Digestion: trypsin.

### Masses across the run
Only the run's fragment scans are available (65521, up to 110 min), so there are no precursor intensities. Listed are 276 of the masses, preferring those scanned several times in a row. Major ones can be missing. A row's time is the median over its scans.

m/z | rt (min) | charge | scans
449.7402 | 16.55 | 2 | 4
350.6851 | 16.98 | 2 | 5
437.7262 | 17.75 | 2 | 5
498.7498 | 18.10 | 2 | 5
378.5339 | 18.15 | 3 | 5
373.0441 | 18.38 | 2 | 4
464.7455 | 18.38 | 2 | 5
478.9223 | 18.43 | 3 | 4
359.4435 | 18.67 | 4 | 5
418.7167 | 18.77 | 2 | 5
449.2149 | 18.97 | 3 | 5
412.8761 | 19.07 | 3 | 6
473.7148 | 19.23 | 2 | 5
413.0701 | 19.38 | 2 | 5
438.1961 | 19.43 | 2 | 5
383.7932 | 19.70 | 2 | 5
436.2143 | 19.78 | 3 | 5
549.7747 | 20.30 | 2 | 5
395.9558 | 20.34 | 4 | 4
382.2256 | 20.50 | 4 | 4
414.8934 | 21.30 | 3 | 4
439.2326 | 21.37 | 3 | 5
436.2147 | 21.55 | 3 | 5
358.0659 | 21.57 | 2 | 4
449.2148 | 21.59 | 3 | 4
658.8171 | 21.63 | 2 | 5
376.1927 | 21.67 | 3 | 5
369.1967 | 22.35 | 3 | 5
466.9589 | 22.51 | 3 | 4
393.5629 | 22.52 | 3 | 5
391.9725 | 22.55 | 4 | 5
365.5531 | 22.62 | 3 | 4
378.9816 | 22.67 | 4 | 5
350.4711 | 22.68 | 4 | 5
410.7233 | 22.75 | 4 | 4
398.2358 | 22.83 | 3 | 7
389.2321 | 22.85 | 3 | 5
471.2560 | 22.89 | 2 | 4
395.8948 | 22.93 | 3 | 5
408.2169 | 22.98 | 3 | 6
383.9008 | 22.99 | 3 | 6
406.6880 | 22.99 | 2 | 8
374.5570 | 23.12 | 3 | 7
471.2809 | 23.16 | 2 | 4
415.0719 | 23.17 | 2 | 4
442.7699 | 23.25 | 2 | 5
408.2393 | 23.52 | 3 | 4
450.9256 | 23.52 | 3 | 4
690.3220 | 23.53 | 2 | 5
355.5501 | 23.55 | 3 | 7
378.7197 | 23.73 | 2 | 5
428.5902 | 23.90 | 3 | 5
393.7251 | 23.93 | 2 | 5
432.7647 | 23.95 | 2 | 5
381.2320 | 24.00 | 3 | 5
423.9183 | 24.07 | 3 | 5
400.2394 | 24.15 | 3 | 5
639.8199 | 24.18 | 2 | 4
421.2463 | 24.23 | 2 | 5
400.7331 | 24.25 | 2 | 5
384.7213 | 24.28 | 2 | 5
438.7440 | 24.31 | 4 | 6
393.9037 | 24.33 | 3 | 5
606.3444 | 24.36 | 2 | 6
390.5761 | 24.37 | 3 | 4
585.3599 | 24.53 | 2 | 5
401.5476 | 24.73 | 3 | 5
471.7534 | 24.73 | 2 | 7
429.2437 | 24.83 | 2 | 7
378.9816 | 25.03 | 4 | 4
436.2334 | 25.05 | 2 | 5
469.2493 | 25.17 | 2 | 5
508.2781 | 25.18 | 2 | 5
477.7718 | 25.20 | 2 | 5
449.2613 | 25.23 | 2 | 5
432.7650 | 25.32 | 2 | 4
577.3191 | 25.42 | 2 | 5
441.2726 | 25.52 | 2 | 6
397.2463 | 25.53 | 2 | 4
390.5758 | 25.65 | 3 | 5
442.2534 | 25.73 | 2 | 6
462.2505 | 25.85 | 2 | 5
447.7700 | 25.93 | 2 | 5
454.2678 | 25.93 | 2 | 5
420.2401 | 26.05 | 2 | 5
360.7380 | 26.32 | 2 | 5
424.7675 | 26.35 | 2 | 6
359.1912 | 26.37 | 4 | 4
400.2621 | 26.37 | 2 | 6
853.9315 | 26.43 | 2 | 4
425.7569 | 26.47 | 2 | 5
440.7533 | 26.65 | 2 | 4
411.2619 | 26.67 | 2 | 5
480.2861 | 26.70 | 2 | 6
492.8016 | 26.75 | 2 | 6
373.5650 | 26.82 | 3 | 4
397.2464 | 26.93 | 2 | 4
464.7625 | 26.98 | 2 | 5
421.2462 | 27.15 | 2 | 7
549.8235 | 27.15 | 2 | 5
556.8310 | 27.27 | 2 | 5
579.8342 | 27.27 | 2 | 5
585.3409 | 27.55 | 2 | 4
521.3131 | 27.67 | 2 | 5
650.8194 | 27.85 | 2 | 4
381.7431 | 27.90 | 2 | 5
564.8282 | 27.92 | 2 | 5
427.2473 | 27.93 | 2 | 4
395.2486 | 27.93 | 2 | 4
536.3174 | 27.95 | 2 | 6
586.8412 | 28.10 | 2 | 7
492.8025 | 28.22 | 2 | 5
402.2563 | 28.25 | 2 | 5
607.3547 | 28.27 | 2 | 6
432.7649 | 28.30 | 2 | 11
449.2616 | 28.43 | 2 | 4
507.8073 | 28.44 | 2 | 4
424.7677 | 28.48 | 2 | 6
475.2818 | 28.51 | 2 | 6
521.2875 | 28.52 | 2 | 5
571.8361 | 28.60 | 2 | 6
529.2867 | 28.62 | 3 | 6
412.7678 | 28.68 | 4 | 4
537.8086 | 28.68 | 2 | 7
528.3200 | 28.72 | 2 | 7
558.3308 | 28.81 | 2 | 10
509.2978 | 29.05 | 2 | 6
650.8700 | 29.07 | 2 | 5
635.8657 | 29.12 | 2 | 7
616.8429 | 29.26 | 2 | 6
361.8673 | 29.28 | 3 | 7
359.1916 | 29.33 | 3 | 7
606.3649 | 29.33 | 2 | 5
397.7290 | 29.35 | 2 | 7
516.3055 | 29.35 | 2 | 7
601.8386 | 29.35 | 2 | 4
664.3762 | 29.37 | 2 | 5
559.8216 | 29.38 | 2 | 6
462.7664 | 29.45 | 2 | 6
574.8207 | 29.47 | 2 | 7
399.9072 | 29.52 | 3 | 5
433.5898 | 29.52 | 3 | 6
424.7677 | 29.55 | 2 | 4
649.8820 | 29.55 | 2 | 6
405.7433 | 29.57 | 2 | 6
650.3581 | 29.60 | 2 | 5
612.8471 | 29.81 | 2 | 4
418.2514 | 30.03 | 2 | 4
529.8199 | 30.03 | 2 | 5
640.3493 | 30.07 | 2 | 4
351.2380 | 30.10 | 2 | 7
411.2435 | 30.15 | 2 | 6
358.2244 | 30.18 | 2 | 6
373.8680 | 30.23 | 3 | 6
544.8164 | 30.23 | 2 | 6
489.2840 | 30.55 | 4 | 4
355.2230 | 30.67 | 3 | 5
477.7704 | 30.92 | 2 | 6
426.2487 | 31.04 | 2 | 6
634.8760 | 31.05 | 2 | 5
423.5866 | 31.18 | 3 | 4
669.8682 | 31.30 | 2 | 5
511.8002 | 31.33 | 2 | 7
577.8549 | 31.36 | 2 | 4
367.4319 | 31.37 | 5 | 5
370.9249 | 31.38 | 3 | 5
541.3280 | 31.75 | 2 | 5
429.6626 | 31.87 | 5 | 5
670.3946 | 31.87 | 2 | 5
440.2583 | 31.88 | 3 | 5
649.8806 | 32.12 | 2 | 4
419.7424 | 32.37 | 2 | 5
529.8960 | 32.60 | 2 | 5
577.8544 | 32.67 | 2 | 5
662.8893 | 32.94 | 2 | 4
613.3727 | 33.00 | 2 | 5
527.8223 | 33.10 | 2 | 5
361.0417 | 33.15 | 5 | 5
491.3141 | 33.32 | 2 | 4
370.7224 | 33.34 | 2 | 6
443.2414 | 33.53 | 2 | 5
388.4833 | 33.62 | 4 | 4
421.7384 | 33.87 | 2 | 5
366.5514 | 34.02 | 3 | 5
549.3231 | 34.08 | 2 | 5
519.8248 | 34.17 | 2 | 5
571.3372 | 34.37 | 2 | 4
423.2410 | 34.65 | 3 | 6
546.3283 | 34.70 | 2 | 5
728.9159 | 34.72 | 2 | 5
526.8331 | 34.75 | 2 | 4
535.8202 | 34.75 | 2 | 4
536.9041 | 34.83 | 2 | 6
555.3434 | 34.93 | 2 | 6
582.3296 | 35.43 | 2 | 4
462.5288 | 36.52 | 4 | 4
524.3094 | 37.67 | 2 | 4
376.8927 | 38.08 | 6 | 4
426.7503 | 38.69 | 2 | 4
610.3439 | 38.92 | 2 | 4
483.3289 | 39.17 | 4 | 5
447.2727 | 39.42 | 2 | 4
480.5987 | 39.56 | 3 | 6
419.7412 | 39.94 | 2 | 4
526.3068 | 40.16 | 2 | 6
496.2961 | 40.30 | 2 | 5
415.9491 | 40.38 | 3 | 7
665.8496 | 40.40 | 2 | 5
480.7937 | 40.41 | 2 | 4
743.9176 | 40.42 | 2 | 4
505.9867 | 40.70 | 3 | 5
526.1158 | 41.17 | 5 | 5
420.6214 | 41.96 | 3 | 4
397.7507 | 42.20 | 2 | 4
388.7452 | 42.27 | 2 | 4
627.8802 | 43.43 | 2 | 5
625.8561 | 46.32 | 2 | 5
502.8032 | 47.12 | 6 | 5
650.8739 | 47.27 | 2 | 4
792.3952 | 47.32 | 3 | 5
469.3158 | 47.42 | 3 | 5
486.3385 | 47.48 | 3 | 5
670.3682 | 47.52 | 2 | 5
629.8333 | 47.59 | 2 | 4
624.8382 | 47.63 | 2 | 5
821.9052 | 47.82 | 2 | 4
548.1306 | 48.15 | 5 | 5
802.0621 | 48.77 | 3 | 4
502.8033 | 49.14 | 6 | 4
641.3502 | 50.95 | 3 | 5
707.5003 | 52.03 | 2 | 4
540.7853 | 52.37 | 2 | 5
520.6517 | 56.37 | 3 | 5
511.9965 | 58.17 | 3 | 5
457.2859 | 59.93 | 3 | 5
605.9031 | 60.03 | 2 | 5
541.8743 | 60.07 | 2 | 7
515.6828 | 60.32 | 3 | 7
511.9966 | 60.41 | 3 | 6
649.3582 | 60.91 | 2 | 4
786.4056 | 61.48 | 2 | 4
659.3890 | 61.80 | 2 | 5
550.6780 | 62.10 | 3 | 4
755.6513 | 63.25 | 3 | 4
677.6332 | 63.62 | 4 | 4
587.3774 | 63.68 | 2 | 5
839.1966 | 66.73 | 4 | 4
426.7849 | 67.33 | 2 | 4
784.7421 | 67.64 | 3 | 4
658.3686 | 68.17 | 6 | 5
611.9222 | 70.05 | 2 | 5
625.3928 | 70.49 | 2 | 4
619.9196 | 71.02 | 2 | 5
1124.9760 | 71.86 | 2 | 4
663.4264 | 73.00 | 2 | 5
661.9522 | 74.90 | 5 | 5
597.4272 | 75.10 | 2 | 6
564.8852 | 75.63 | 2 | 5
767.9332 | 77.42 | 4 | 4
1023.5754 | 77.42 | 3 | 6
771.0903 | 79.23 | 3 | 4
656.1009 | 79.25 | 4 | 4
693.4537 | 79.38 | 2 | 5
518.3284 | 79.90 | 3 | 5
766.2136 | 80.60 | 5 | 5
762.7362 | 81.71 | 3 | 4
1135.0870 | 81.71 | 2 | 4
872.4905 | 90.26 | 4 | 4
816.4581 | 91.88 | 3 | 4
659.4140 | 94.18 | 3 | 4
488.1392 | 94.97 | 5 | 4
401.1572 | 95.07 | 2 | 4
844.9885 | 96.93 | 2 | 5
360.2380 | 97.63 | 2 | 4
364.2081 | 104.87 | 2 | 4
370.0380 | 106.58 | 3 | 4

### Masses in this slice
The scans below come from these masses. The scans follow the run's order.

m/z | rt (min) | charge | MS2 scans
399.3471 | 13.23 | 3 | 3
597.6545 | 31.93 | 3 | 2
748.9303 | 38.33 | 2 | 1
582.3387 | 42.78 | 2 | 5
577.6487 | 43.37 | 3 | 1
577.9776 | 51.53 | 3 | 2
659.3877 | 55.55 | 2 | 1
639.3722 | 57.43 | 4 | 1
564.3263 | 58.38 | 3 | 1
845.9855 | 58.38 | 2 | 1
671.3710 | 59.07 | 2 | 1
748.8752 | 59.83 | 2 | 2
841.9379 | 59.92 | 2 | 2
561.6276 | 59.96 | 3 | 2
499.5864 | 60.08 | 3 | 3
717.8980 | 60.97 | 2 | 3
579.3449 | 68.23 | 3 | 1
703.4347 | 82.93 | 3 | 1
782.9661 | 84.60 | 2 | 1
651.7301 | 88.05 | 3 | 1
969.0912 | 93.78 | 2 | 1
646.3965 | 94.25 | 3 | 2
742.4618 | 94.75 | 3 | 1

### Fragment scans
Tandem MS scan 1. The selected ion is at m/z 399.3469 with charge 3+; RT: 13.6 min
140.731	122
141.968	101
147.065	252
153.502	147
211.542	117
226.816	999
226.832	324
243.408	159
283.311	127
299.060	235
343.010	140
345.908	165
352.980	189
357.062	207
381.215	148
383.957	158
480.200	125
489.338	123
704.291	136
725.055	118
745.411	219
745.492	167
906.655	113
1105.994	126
Marked peaks: no ion series assigned
Sequence: no confident match

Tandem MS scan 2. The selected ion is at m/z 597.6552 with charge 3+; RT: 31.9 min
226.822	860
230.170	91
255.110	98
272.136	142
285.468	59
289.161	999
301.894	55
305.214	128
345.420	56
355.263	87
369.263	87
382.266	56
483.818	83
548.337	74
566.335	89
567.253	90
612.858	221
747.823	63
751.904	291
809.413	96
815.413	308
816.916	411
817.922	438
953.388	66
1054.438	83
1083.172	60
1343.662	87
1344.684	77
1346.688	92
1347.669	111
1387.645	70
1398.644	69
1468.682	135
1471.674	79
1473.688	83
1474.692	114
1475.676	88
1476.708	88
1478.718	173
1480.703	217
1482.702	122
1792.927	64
Marked peaks: 272.136 y2-17, 289.161 y2, 305.214 cleaved tag, 369.263 b1(2+), 483.818 b3(2+), 548.337 b4(2+), 567.253 y4, 612.858 b5(2+), 751.904 b7(2+), 953.388 y7, 1054.438 y8
Sequence: [TMTpro]-K[TMTpro]TQEEYDNR, 99%

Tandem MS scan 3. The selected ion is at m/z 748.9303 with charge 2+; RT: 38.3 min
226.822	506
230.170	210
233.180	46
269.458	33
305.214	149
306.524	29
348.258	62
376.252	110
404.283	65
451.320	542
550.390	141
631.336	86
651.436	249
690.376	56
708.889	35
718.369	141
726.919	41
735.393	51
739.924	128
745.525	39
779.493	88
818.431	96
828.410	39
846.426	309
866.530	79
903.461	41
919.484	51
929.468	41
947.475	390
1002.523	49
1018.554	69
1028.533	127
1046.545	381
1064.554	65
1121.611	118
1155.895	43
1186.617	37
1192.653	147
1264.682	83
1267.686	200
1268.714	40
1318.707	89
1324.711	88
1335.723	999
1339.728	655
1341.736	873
Marked peaks: 305.214 cleaved tag, 348.258 a1, 376.252 b1, 451.320 y1, 550.390 y2, 631.336 b4, 651.436 y3, 690.376 a5, 718.369 b5, 739.924 p-18(2+), 779.493 y4, 818.431 a6, 828.410 b6-18, 846.426 b6, 866.530 y5, 919.484 a7, 929.468 b7-18, 947.475 b7, 1018.554 a8, 1028.533 b8-18, 1046.545 b8, 1121.611 y8
Sequence: [TMTpro]-AN[Ammonia-loss]GTSQTVK[TMTpro], 70% or anything else, 30%

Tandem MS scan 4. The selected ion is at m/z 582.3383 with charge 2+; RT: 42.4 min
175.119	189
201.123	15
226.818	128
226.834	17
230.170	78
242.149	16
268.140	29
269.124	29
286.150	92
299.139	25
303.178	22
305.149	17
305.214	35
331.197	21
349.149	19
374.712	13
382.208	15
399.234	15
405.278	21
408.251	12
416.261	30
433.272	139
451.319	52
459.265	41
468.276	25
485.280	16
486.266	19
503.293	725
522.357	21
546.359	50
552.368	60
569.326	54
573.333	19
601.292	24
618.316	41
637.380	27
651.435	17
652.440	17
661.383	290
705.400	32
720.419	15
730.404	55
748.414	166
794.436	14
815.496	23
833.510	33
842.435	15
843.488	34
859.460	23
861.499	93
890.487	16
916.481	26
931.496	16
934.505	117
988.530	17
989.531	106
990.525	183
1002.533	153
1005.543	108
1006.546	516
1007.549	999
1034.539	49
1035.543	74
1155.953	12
Marked peaks: 175.119 y1, 286.150 y2-17, 303.178 y2, 305.214 cleaved tag, 399.234 y3-17, 405.278 a1, 416.261 y3, 433.272 b1, 485.280 y4-18, 486.266 y4-17, 503.293 y4, 546.359 b2, 573.333 p-18(2+), 601.292 y5-17, 618.316 y5, 661.383 b3, 720.419 a4, 730.404 b4-18, 748.414 b4, 843.488 b5-18, 861.499 b5
Sequence: [TMTpro]-QIDSLQR, 95%

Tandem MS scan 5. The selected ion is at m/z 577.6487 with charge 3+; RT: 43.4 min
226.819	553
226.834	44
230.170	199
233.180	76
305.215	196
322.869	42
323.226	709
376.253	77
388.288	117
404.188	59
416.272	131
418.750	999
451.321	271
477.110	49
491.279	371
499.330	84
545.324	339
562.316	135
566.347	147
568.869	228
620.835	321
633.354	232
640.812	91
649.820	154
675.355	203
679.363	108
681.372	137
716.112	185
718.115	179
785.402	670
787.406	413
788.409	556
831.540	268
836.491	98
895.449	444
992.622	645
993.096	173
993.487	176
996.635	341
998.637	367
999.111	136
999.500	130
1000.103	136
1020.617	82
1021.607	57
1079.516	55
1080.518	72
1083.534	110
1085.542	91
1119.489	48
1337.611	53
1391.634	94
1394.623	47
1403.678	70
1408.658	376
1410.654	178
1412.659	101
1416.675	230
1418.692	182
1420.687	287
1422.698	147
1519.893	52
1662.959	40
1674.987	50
Marked peaks: 305.215 cleaved tag, 376.253 b1, 418.750 y4(2+), 451.321 y1, 491.279 b2, 562.316 b3, 566.347 y2, 620.835 y8(2+), 633.354 b4, 640.812 b9(2+), 836.491 y4, 895.449 b6
Sequence: [TMTpro]-ADAAFDNRDK[TMTpro], 99%

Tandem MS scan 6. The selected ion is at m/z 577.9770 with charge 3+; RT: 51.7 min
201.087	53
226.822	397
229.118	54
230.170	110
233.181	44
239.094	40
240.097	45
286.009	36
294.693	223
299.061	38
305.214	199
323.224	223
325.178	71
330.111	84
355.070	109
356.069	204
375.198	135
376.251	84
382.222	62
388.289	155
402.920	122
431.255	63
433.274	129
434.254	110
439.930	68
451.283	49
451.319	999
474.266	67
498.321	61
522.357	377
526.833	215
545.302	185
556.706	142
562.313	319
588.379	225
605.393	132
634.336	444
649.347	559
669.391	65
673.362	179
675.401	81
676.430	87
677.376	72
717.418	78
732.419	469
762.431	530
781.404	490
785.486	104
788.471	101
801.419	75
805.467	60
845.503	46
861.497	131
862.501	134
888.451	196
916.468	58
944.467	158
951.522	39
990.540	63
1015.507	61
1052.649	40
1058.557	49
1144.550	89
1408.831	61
Marked peaks: 294.693 y2(2+), 305.214 cleaved tag, 376.251 b1, 451.319 y1, 588.379 y2, 634.336 b3, 717.418 y3, 781.404 b4, 916.468 a5, 944.467 b5, 951.522 y5, 1015.507 b6, 1144.550 b7
Sequence: [TMTpro]-AEEFYAEHK[TMTpro], 99%
Likely co-fragmented peptide: [TMTpro]-EQLGLSQQAVAER, 3+, precursor 578.32. Ions: 375.198 y3, 474.266 y4, 545.302 y5, 562.313 b2, 673.362 y6, 675.401 b3, 732.419 b4, 801.419 y7, 845.503 b5, 888.451 y8, 1058.557 y10

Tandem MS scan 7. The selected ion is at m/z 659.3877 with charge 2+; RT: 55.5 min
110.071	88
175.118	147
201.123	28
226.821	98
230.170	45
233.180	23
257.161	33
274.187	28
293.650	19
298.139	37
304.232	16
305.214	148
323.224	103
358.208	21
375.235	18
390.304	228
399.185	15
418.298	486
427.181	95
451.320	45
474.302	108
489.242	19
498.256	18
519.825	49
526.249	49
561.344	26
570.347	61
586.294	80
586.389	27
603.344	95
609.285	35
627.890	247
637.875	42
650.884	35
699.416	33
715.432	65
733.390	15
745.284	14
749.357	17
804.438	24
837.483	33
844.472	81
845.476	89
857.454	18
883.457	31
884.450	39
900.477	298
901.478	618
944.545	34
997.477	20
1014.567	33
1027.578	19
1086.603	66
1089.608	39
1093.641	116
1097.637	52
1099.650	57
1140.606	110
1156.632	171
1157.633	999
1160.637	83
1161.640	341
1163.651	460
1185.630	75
Marked peaks: 175.118 y1, 257.161 y2-17, 274.187 y2, 298.139 internal-PAE, 305.214 cleaved tag, 358.208 y3-17, 375.235 y3, 390.304 a1, 418.298 b1, 427.181 internal-PAEE, 474.302 y4, 526.249 internal-PAEEV, 586.389 b3, 603.344 y5, 715.432 b4, 844.472 b5, 883.457 y8-17, 900.477 y8
Sequence: [TMTpro]-IPAEEVTVR, 99%

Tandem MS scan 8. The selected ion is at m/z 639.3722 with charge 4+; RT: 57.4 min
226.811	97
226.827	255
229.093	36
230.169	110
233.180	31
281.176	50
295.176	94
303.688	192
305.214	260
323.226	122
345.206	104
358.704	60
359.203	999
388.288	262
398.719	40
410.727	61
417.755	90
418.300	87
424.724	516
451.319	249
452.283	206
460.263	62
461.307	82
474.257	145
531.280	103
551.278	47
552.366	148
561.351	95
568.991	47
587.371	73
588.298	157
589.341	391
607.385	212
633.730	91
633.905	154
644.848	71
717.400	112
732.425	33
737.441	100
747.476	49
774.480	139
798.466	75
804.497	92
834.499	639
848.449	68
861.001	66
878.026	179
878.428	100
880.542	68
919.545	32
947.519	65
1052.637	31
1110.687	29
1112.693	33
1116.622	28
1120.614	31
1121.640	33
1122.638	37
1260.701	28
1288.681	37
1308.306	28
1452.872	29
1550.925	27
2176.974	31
Marked peaks: 229.093 internal-NN, 295.176 b2(2+), 305.214 cleaved tag, 359.203 b3(2+), 417.755 y5(2+), 424.724 b4(2+), 451.319 y1, 452.283 b1, 474.257 b5(2+), 531.280 b6(2+), 552.366 y2, 561.351 a2, 588.298 b7(2+), 589.341 b2, 633.905 y6(2+), 644.848 b8(2+), 717.400 b3, 737.441 y4, 747.476 y8(2+), 774.480 internal-NNLK[TMTpro], 804.497 y9(2+), 834.499 y5, 848.449 b4, 861.001 b9(2+), 919.545 y11(2+), 947.519 b5, 1288.681 b8
Sequence: [TMTpro]-FHQMVNNLK[TMTpro]PGQTK[TMTpro], 99%

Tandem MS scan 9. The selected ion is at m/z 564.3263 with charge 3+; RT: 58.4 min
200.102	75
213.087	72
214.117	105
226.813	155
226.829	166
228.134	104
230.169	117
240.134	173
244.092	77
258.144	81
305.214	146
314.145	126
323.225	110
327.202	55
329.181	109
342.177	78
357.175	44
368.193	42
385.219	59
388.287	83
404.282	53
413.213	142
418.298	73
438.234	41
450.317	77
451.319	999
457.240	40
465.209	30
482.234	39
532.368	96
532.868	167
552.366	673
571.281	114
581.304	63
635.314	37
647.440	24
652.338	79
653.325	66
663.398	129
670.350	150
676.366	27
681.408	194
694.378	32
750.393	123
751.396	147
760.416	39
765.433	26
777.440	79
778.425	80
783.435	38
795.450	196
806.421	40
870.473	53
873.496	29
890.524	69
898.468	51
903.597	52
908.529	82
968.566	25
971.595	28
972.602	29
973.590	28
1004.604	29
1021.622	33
Marked peaks: 200.102 internal-AQ, 214.117 internal-NV, 228.134 internal-LN, 240.134 b3-18, 244.092 internal-NE, 258.144 b3, 305.214 cleaved tag, 314.145 internal-AQN, 327.202 internal-NVI, 329.181 b4, 342.177 internal-QNV, 357.175 internal-LNE, 413.213 internal-VAQN, 451.319 y1, 457.240 b5, 552.366 y2, 571.281 b6, 652.338 b7-18, 653.325 b7-17, 663.398 y3-18, 670.350 b7, 681.408 y3, 777.440 y4-18, 778.425 y4-17, 783.435 b8, 795.450 y4, 890.524 y5-18, 908.529 y5, 1021.622 y6
Sequence: ASVAQNVILNETK[TMTpro], 99%

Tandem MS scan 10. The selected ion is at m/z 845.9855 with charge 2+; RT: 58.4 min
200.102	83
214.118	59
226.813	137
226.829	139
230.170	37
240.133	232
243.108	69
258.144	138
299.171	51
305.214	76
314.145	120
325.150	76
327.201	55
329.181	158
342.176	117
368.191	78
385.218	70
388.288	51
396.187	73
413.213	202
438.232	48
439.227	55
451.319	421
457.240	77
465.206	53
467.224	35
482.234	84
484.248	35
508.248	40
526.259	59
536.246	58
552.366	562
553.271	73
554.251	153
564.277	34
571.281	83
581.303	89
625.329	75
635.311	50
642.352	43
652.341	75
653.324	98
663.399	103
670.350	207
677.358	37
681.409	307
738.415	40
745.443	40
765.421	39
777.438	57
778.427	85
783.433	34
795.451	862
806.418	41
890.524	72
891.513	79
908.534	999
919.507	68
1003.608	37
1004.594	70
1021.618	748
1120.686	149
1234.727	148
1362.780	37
Same neutral mass as scan 9, at another charge and at about the same time. The peaks in common include that scan's b7, b8, y1, y2, y3, y4, y5 and y6.
Marked peaks: 200.102 internal-AQ, 214.118 internal-NV, 240.133 b3-18, 243.108 internal-QN, 258.144 b3, 299.171 internal-VAQ, 305.214 cleaved tag, 314.145 internal-AQN, 327.201 internal-NVI, 329.181 b4, 342.176 internal-QNV, 413.213 internal-VAQN, 439.227 b5-18, 451.319 y1, 457.240 b5, 552.366 y2, 553.271 b6-18, 554.251 b6-17, 571.281 b6, 642.352 a7, 652.341 b7-18, 653.324 b7-17, 663.399 y3-18, 670.350 b7, 681.409 y3, 765.421 b8-18, 777.438 y4-18, 778.427 y4-17, 783.433 b8, 795.451 y4, 890.524 y5-18, 891.513 y5-17, 908.534 y5, 1003.608 y6-18, 1004.594 y6-17, 1021.618 y6, 1120.686 y7, 1234.727 y8, 1362.780 y9
Sequence: ASVAQNVILNETK[TMTpro], 99%

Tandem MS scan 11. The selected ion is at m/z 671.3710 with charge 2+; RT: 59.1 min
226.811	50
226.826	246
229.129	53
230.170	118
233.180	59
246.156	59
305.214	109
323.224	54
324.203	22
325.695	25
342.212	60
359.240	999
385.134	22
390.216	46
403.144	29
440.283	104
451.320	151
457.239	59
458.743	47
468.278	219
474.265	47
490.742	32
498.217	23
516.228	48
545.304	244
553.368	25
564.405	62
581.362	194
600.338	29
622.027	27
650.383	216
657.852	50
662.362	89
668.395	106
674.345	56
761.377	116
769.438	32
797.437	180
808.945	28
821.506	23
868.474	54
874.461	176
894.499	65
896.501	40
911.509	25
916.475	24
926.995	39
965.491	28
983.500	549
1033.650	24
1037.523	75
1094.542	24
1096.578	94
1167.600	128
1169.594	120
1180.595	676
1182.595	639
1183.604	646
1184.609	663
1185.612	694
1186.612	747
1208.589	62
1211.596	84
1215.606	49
Marked peaks: 229.129 y2-17, 246.156 y2, 305.214 cleaved tag, 342.212 y3-17, 359.240 y3, 403.144 internal-SEAD, 440.283 a1, 457.239 y4-17, 468.278 b1, 474.265 y4, 545.304 y5, 553.368 a2, 581.362 b2, 650.383 b3-18, 662.362 p-18(2+), 668.395 b3, 674.345 y6, 761.377 y7, 769.438 a4, 797.437 b4, 868.474 b5, 874.461 y8, 965.491 b6-18, 983.500 b6, 1096.578 b7
Sequence: [TMTpro]-YLSEADLAR, 99%

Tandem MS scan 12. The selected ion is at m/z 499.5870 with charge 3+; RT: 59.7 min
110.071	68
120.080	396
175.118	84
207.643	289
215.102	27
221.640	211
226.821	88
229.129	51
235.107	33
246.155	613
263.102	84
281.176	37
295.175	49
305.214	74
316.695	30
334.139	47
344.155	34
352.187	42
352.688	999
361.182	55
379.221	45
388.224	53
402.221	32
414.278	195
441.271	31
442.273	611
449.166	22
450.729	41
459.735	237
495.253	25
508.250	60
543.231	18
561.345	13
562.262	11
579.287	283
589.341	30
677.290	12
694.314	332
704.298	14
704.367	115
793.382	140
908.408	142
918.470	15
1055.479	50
Marked peaks: 110.071 H immonium, 120.080 F immonium, 175.118 y1, 215.102 internal-DV, 221.640 b1(2+), 229.129 y2-17, 235.107 internal-FD-28, 246.155 y2, 263.102 internal-FD, 295.175 b2(2+), 305.214 cleaved tag, 334.139 internal-DAF, 344.155 y3-17, 352.688 b3(2+), 361.182 y3, 402.221 b4(2+), 414.278 a1, 442.273 b1, 449.166 internal-DAFD, 450.729 b5-18(2+), 459.735 b5(2+), 495.253 b6(2+), 508.250 y4, 561.345 a2, 562.262 y5-17, 579.287 y5, 589.341 b2, 677.290 y6-17, 694.314 y6, 704.367 b3, 793.382 y7, 908.408 y8, 918.470 b5, 1055.479 y9
Sequence: [TMTpro]-HFDVDAFDAR, 99%

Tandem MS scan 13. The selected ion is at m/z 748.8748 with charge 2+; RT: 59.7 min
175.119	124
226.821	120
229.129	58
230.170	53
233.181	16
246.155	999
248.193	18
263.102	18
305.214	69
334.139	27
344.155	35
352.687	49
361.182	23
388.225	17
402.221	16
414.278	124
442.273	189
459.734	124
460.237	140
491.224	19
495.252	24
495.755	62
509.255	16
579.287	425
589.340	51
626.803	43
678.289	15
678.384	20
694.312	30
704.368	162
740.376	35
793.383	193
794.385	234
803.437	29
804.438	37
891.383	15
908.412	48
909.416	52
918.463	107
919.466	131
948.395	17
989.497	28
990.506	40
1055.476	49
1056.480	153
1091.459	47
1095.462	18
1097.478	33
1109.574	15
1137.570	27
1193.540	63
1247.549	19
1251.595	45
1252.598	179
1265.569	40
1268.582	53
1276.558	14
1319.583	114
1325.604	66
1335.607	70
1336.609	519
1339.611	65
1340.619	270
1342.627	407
Same neutral mass as scan 12, in a different charge state and at about the same time. Recurring here: that scan's y1, y2, y3, y5, y6, y7, y8 and y9.
Marked peaks: 175.119 y1, 229.129 y2-17, 246.155 y2, 263.102 internal-FD, 305.214 cleaved tag, 334.139 internal-DAF, 344.155 y3-17, 361.182 y3, 414.278 a1, 442.273 b1, 459.734 b5(2+), 460.237 b5(2+) isotope, 491.224 y4-17, 495.252 b6(2+), 579.287 y5, 589.340 b2, 694.312 y6, 704.368 b3, 793.383 y7, 803.437 b4, 891.383 y8-17, 908.412 y8, 909.416 y8 isotope, 918.463 b5, 989.497 b6, 1055.476 y9, 1251.595 b8
Sequence: [TMTpro]-HFDVDAFDAR, 99%

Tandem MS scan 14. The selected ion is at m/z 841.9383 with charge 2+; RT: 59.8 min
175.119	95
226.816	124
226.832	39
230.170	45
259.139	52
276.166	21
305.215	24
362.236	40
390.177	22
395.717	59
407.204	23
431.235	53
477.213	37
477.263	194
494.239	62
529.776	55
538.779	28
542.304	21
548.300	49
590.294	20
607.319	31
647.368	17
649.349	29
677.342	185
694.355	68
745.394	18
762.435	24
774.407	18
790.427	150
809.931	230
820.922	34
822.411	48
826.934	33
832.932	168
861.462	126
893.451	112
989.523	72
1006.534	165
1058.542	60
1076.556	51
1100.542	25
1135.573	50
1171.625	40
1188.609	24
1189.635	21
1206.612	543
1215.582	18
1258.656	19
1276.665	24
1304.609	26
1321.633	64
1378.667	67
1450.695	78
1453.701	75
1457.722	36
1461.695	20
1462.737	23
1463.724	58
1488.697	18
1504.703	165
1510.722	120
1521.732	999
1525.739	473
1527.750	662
Marked peaks: 175.119 y1, 259.139 y2-17, 276.166 y2, 305.215 cleaved tag, 362.236 b1, 390.177 y3-17, 407.204 y3, 477.213 y4-17, 477.263 b2, 494.239 y4, 548.300 b3, 590.294 y5-17, 607.319 y5, 649.349 a4, 677.342 b4, 694.355 y6, 762.435 a5, 790.427 b5, 822.411 y7, 832.932 p-18(2+), 861.462 b6, 893.451 y8, 989.523 b7, 1006.534 y9, 1058.542 b8-18, 1076.556 b8, 1135.573 y10, 1171.625 b9-18, 1188.609 y11-18, 1189.635 b9, 1206.612 y11, 1258.656 b10-18, 1276.665 b10, 1304.609 y12-17, 1321.633 y12
Sequence: [TMTpro]-GDAELAQSISMTR, 99%

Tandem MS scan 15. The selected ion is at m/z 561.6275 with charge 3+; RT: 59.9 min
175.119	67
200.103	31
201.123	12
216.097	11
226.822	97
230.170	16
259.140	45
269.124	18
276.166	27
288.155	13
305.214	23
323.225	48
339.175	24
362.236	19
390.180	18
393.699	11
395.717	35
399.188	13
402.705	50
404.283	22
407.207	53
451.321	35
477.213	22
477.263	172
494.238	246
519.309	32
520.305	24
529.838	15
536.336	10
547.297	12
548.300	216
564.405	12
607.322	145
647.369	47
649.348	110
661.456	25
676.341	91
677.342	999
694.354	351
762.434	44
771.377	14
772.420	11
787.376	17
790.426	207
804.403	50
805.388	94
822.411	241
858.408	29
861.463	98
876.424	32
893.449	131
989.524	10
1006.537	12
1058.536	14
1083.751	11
Same neutral mass as scan 14, in a different charge state and at about the same time. Shared peaks include scan 14's y2, y3, y4, y5, y6, y7, y8 and y9.
Marked peaks: 175.119 y1, 200.103 internal-AQ, 201.123 internal-SI, 216.097 internal-QS, 259.140 y2-17, 276.166 y2, 288.155 internal-SIS, 305.214 cleaved tag, 362.236 b1, 390.180 y3-17, 402.705 y7-18(2+), 407.207 y3, 477.213 y4-17, 477.263 b2, 494.238 y4, 520.305 a3, 548.300 b3, 607.322 y5, 649.348 a4, 676.341 y6-18, 677.342 b4, 694.354 y6, 762.434 a5, 772.420 b5-18, 790.426 b5, 804.403 y7-18, 805.388 y7-17, 822.411 y7, 861.463 b6, 876.424 y8-17, 893.449 y8, 989.524 b7, 1006.537 y9, 1058.536 b8-18
Sequence: [TMTpro]-GDAELAQSISMTR, 99%

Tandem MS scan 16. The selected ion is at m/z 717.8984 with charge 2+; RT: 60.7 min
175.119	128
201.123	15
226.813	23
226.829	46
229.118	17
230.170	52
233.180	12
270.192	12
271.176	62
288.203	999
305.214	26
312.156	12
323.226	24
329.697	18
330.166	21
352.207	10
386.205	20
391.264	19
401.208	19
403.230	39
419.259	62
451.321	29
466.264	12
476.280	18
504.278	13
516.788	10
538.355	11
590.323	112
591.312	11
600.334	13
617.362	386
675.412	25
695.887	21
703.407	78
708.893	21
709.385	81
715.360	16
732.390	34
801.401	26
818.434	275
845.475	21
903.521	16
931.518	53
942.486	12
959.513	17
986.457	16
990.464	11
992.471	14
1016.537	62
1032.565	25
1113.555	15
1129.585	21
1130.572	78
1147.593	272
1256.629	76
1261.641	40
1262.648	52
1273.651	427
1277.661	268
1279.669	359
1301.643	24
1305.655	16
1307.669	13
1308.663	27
Marked peaks: 175.119 y1, 201.123 internal-ID-28, 229.118 internal-ID, 270.192 y2-18, 271.176 y2-17, 288.203 y2, 305.214 cleaved tag, 312.156 internal-DLT-18, 330.166 internal-DLT, 386.205 y3-17, 391.264 a1, 403.230 y3, 419.259 b1, 476.280 b2, 504.278 y4, 590.323 b3, 600.334 y5-17, 617.362 y5, 675.412 a4, 703.407 b4, 708.893 p-18(2+), 709.385 p-17(2+), 715.360 y6-17, 732.390 y6, 801.401 b5-17, 818.434 b5, 845.475 y7, 903.521 a6, 931.518 b6, 942.486 y8-17, 959.513 y8, 1016.537 y9, 1032.565 b7, 1129.585 b8-18, 1130.572 b8-17, 1147.593 b8
Sequence: [TMTpro]-NGNIDLTDLR, 99%

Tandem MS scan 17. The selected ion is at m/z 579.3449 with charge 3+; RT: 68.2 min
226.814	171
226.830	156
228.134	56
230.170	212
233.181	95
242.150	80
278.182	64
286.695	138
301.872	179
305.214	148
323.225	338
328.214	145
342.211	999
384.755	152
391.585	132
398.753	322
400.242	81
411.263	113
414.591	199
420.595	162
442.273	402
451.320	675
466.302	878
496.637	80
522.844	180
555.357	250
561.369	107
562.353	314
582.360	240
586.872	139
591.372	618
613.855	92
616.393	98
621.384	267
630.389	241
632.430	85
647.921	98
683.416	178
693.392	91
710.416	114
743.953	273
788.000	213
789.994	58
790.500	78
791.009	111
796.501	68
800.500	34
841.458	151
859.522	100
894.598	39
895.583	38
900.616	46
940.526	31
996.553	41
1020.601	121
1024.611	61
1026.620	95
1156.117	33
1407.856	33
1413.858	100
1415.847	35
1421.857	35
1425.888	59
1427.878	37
Marked peaks: 278.182 b2(2+), 305.214 cleaved tag, 342.211 b3(2+), 398.753 b4(2+), 442.273 b1, 451.320 y1, 555.357 b2, 582.360 y2, 683.416 b3, 693.392 y3-17, 710.416 y3, 796.501 b4, 841.458 y4, 940.526 y5
Sequence: [TMTpro]-HLQLVMQMK[TMTpro], 99%

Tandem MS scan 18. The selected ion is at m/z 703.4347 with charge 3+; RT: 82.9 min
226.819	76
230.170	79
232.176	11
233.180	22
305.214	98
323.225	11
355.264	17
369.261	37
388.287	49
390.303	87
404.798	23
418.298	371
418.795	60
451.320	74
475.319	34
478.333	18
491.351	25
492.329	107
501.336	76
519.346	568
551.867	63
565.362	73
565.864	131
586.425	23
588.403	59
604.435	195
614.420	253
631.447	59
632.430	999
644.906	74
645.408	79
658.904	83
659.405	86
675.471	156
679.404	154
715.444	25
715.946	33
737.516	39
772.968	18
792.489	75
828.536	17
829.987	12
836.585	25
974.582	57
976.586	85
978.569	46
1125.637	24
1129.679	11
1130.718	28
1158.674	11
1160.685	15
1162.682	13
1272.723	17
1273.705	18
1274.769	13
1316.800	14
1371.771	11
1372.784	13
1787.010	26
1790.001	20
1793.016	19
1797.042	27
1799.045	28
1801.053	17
Marked peaks: 305.214 cleaved tag, 369.261 b1(2+), 418.795 b2(2+), 451.320 y1, 492.329 b3(2+), 565.362 y2, 565.864 b4(2+), 658.904 b5(2+), 659.405 b5(2+) isotope, 679.404 y3, 715.444 b6(2+), 715.946 b6(2+) isotope, 737.516 b1, 792.489 y4, 836.585 b2, 978.569 y5, 1125.637 y6, 1130.718 b4, 1316.800 b5, 1371.771 y8, 1372.784 y8 isotope
Sequence: [TMTpro]-K[TMTpro]VFFWINNK[TMTpro], 99%

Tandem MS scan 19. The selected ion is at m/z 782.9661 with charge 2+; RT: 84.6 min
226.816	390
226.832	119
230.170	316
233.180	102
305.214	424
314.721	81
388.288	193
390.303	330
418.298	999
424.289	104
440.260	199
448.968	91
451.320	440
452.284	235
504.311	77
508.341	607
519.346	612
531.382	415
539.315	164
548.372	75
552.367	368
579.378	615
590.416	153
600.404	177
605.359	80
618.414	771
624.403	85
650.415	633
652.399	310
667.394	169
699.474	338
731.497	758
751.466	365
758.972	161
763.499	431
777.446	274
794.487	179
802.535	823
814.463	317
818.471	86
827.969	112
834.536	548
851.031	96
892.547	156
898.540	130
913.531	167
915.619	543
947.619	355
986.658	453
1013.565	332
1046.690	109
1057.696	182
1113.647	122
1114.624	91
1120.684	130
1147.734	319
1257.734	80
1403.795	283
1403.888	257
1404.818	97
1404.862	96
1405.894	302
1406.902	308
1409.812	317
Marked peaks: 305.214 cleaved tag, 424.289 a1, 451.320 y1, 452.284 b1, 539.315 b2, 552.367 y2, 624.403 a3, 652.399 b3, 667.394 y3, 751.466 b4, 814.463 y4, 898.540 b5, 913.531 y5, 1013.565 b6, 1113.647 y7
Sequence: [TMTpro]-FSLVFDTK[TMTpro], 99%
Likely co-fragmented peptide: [TMTpro]-LTVIALAAGK[TMTpro], 2+, precursor 783.02. Ions: 508.341 y2, 519.346 b2, 579.378 y3, 618.414 b3, 650.415 y4, 731.497 b4, 763.499 y5, 802.535 b5, 834.536 y6, 915.619 b6, 947.619 y7, 986.658 b7, 1046.690 y8, 1057.696 b8, 1147.734 y9

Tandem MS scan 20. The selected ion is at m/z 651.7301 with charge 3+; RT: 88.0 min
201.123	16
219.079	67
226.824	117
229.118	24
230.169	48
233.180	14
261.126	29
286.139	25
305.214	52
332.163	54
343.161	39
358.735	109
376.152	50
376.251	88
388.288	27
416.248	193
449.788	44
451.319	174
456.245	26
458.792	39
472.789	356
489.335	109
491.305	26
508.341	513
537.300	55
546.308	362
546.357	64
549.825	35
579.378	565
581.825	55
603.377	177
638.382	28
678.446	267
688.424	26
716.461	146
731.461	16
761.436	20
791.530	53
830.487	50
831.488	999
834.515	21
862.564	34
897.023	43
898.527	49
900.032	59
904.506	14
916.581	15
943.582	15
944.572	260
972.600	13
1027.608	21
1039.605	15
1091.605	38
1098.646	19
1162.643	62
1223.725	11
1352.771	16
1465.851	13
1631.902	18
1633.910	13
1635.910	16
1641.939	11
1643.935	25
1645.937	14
Marked peaks: 201.123 internal-LD-28, 219.079 internal-M[Oxidation]A, 229.118 internal-LD, 261.126 internal-IM[Oxidation], 286.139 internal-GLD, 305.214 cleaved tag, 332.163 internal-IM[Oxidation]A, 343.161 internal-GGLD, 376.152 internal-DIM[Oxidation], 376.251 b1, 451.319 y1, 489.335 b2, 508.341 y2, 546.357 b3, 579.378 y3, 603.377 b4, 678.446 y4, 716.461 b5, 791.530 y5, 831.488 b6, 862.564 y6, 916.581 a7, 944.572 b7, 1027.608 b8-64, 1091.605 b8, 1098.646 b9-64, 1162.643 b9
Sequence: [TMTpro]-ALGGLDIM[Oxidation]ALVAGK[TMTpro], 99%

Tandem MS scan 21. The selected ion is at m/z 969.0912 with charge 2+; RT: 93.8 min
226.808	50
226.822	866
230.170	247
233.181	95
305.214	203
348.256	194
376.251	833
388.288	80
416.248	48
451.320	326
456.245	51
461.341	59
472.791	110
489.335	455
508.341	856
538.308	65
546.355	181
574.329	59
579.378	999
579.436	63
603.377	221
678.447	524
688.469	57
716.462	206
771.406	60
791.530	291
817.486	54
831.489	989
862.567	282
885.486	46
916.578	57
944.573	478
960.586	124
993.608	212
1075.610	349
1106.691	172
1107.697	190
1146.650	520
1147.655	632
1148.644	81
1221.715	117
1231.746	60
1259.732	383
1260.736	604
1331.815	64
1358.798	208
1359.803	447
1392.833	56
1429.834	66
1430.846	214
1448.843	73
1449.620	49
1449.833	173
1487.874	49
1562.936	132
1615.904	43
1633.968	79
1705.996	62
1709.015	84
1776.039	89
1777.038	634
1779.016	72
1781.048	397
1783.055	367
Against scan 20, this peptide measures about 16.00 Da lighter. Recurring here: that scan's b6, b7, y1, y2, y3, y4, y5 and y6. Moved by the same mass: scan 20's b8 to 1075.610, b9 to 1146.650.
Marked peaks: 305.214 cleaved tag, 348.256 a1, 376.251 b1, 451.320 y1, 461.341 a2, 489.335 b2, 508.341 y2, 546.355 b3, 579.378 y3, 603.377 b4, 678.447 y4, 688.469 a5, 716.462 b5, 791.530 y5, 831.489 b6, 862.567 y6, 916.578 a7, 944.573 b7, 993.608 y7, 1075.610 b8, 1106.691 y8, 1107.697 y8 isotope, 1146.650 b9, 1147.655 b9 isotope, 1221.715 y9, 1231.746 a10, 1259.732 b10, 1358.798 b11, 1429.834 b12, 1430.846 y12-18, 1448.843 y12
Sequence: [TMTpro]-ALGGLDIMALVAGK[TMTpro], 99%

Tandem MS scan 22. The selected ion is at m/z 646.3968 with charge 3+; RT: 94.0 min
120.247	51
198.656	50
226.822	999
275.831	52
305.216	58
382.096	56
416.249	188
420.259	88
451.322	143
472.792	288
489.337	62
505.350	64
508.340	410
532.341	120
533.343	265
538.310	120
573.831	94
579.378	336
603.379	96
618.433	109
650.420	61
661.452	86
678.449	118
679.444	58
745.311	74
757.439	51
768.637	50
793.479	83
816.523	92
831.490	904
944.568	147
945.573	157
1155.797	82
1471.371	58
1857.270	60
Same neutral mass as scan 21, in a different charge state and at about the same time. The peaks in common include scan 21's b2, b4, b6, b7, y1, y2, y3 and y4.
Marked peaks: 305.216 cleaved tag, 451.322 y1, 489.337 b2, 508.340 y2, 579.378 y3, 603.379 b4, 678.449 y4, 831.490 b6, 944.568 b7, 945.573 b7 isotope
Sequence: [TMTpro]-ALGGLDIMALVAGK[TMTpro], 99%

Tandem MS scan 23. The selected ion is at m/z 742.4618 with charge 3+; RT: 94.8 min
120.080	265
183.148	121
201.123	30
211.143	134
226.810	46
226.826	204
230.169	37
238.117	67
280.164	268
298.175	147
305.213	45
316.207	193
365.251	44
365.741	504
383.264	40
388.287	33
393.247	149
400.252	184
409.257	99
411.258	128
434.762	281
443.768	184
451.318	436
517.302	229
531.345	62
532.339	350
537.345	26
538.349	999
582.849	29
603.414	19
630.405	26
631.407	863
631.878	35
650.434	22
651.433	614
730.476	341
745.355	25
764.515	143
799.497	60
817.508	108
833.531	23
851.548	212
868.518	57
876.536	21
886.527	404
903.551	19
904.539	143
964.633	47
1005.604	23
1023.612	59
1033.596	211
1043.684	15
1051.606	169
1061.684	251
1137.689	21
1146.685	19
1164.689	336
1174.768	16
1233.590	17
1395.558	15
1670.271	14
Marked peaks: 120.080 F immonium, 183.148 internal-LP-28, 201.123 internal-LS, 211.143 internal-LP, 280.164 internal-PLS-18, 298.175 internal-PLS, 305.213 cleaved tag, 411.258 internal-LPLS, 451.318 y1, 531.345 y7(2+), 532.339 b3, 538.349 y2, 603.414 a4, 631.407 b4, 651.433 y3, 730.476 b5, 764.515 y4, 799.497 b6-18, 817.508 b6, 833.531 y5-18, 851.548 y5, 886.527 b7-18, 904.539 b7, 964.633 y6, 1023.612 a8, 1033.596 b8-18, 1051.606 b8, 1061.684 y7, 1146.685 b9-18, 1164.689 b9, 1174.768 y8
Sequence: [TMTpro]-GAVVVSSFLPLSLISK[TMTpro], 99%

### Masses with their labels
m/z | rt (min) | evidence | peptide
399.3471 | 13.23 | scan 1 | unlabelled
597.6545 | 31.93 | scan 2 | [TMTpro]-K[TMTpro]TQEEYDNR
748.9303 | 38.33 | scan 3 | [TMTpro]-AN[Ammonia-loss]GTSQTVK[TMTpro] (uncertain)
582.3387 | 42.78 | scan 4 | [TMTpro]-QIDSLQR
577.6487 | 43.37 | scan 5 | [TMTpro]-ADAAFDNRDK[TMTpro]
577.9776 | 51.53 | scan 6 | [TMTpro]-AEEFYAEHK[TMTpro]
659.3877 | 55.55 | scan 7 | [TMTpro]-IPAEEVTVR
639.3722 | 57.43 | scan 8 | [TMTpro]-FHQMVNNLK[TMTpro]PGQTK[TMTpro]
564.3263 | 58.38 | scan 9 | ASVAQNVILNETK[TMTpro]
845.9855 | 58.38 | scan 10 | ASVAQNVILNETK[TMTpro]
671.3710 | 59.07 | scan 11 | [TMTpro]-YLSEADLAR
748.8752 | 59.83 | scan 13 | [TMTpro]-HFDVDAFDAR
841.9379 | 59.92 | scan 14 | [TMTpro]-GDAELAQSISMTR
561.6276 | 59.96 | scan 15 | [TMTpro]-GDAELAQSISMTR
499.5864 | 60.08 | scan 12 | [TMTpro]-HFDVDAFDAR
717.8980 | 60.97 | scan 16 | [TMTpro]-NGNIDLTDLR
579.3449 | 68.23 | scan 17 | [TMTpro]-HLQLVMQMK[TMTpro]
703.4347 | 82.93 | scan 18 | [TMTpro]-K[TMTpro]VFFWINNK[TMTpro]
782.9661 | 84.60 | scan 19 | [TMTpro]-FSLVFDTK[TMTpro]
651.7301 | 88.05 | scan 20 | [TMTpro]-ALGGLDIM[Oxidation]ALVAGK[TMTpro]
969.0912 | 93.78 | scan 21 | [TMTpro]-ALGGLDIMALVAGK[TMTpro]
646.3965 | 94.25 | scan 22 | [TMTpro]-ALGGLDIMALVAGK[TMTpro]
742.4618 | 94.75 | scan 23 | [TMTpro]-GAVVVSSFLPLSLISK[TMTpro]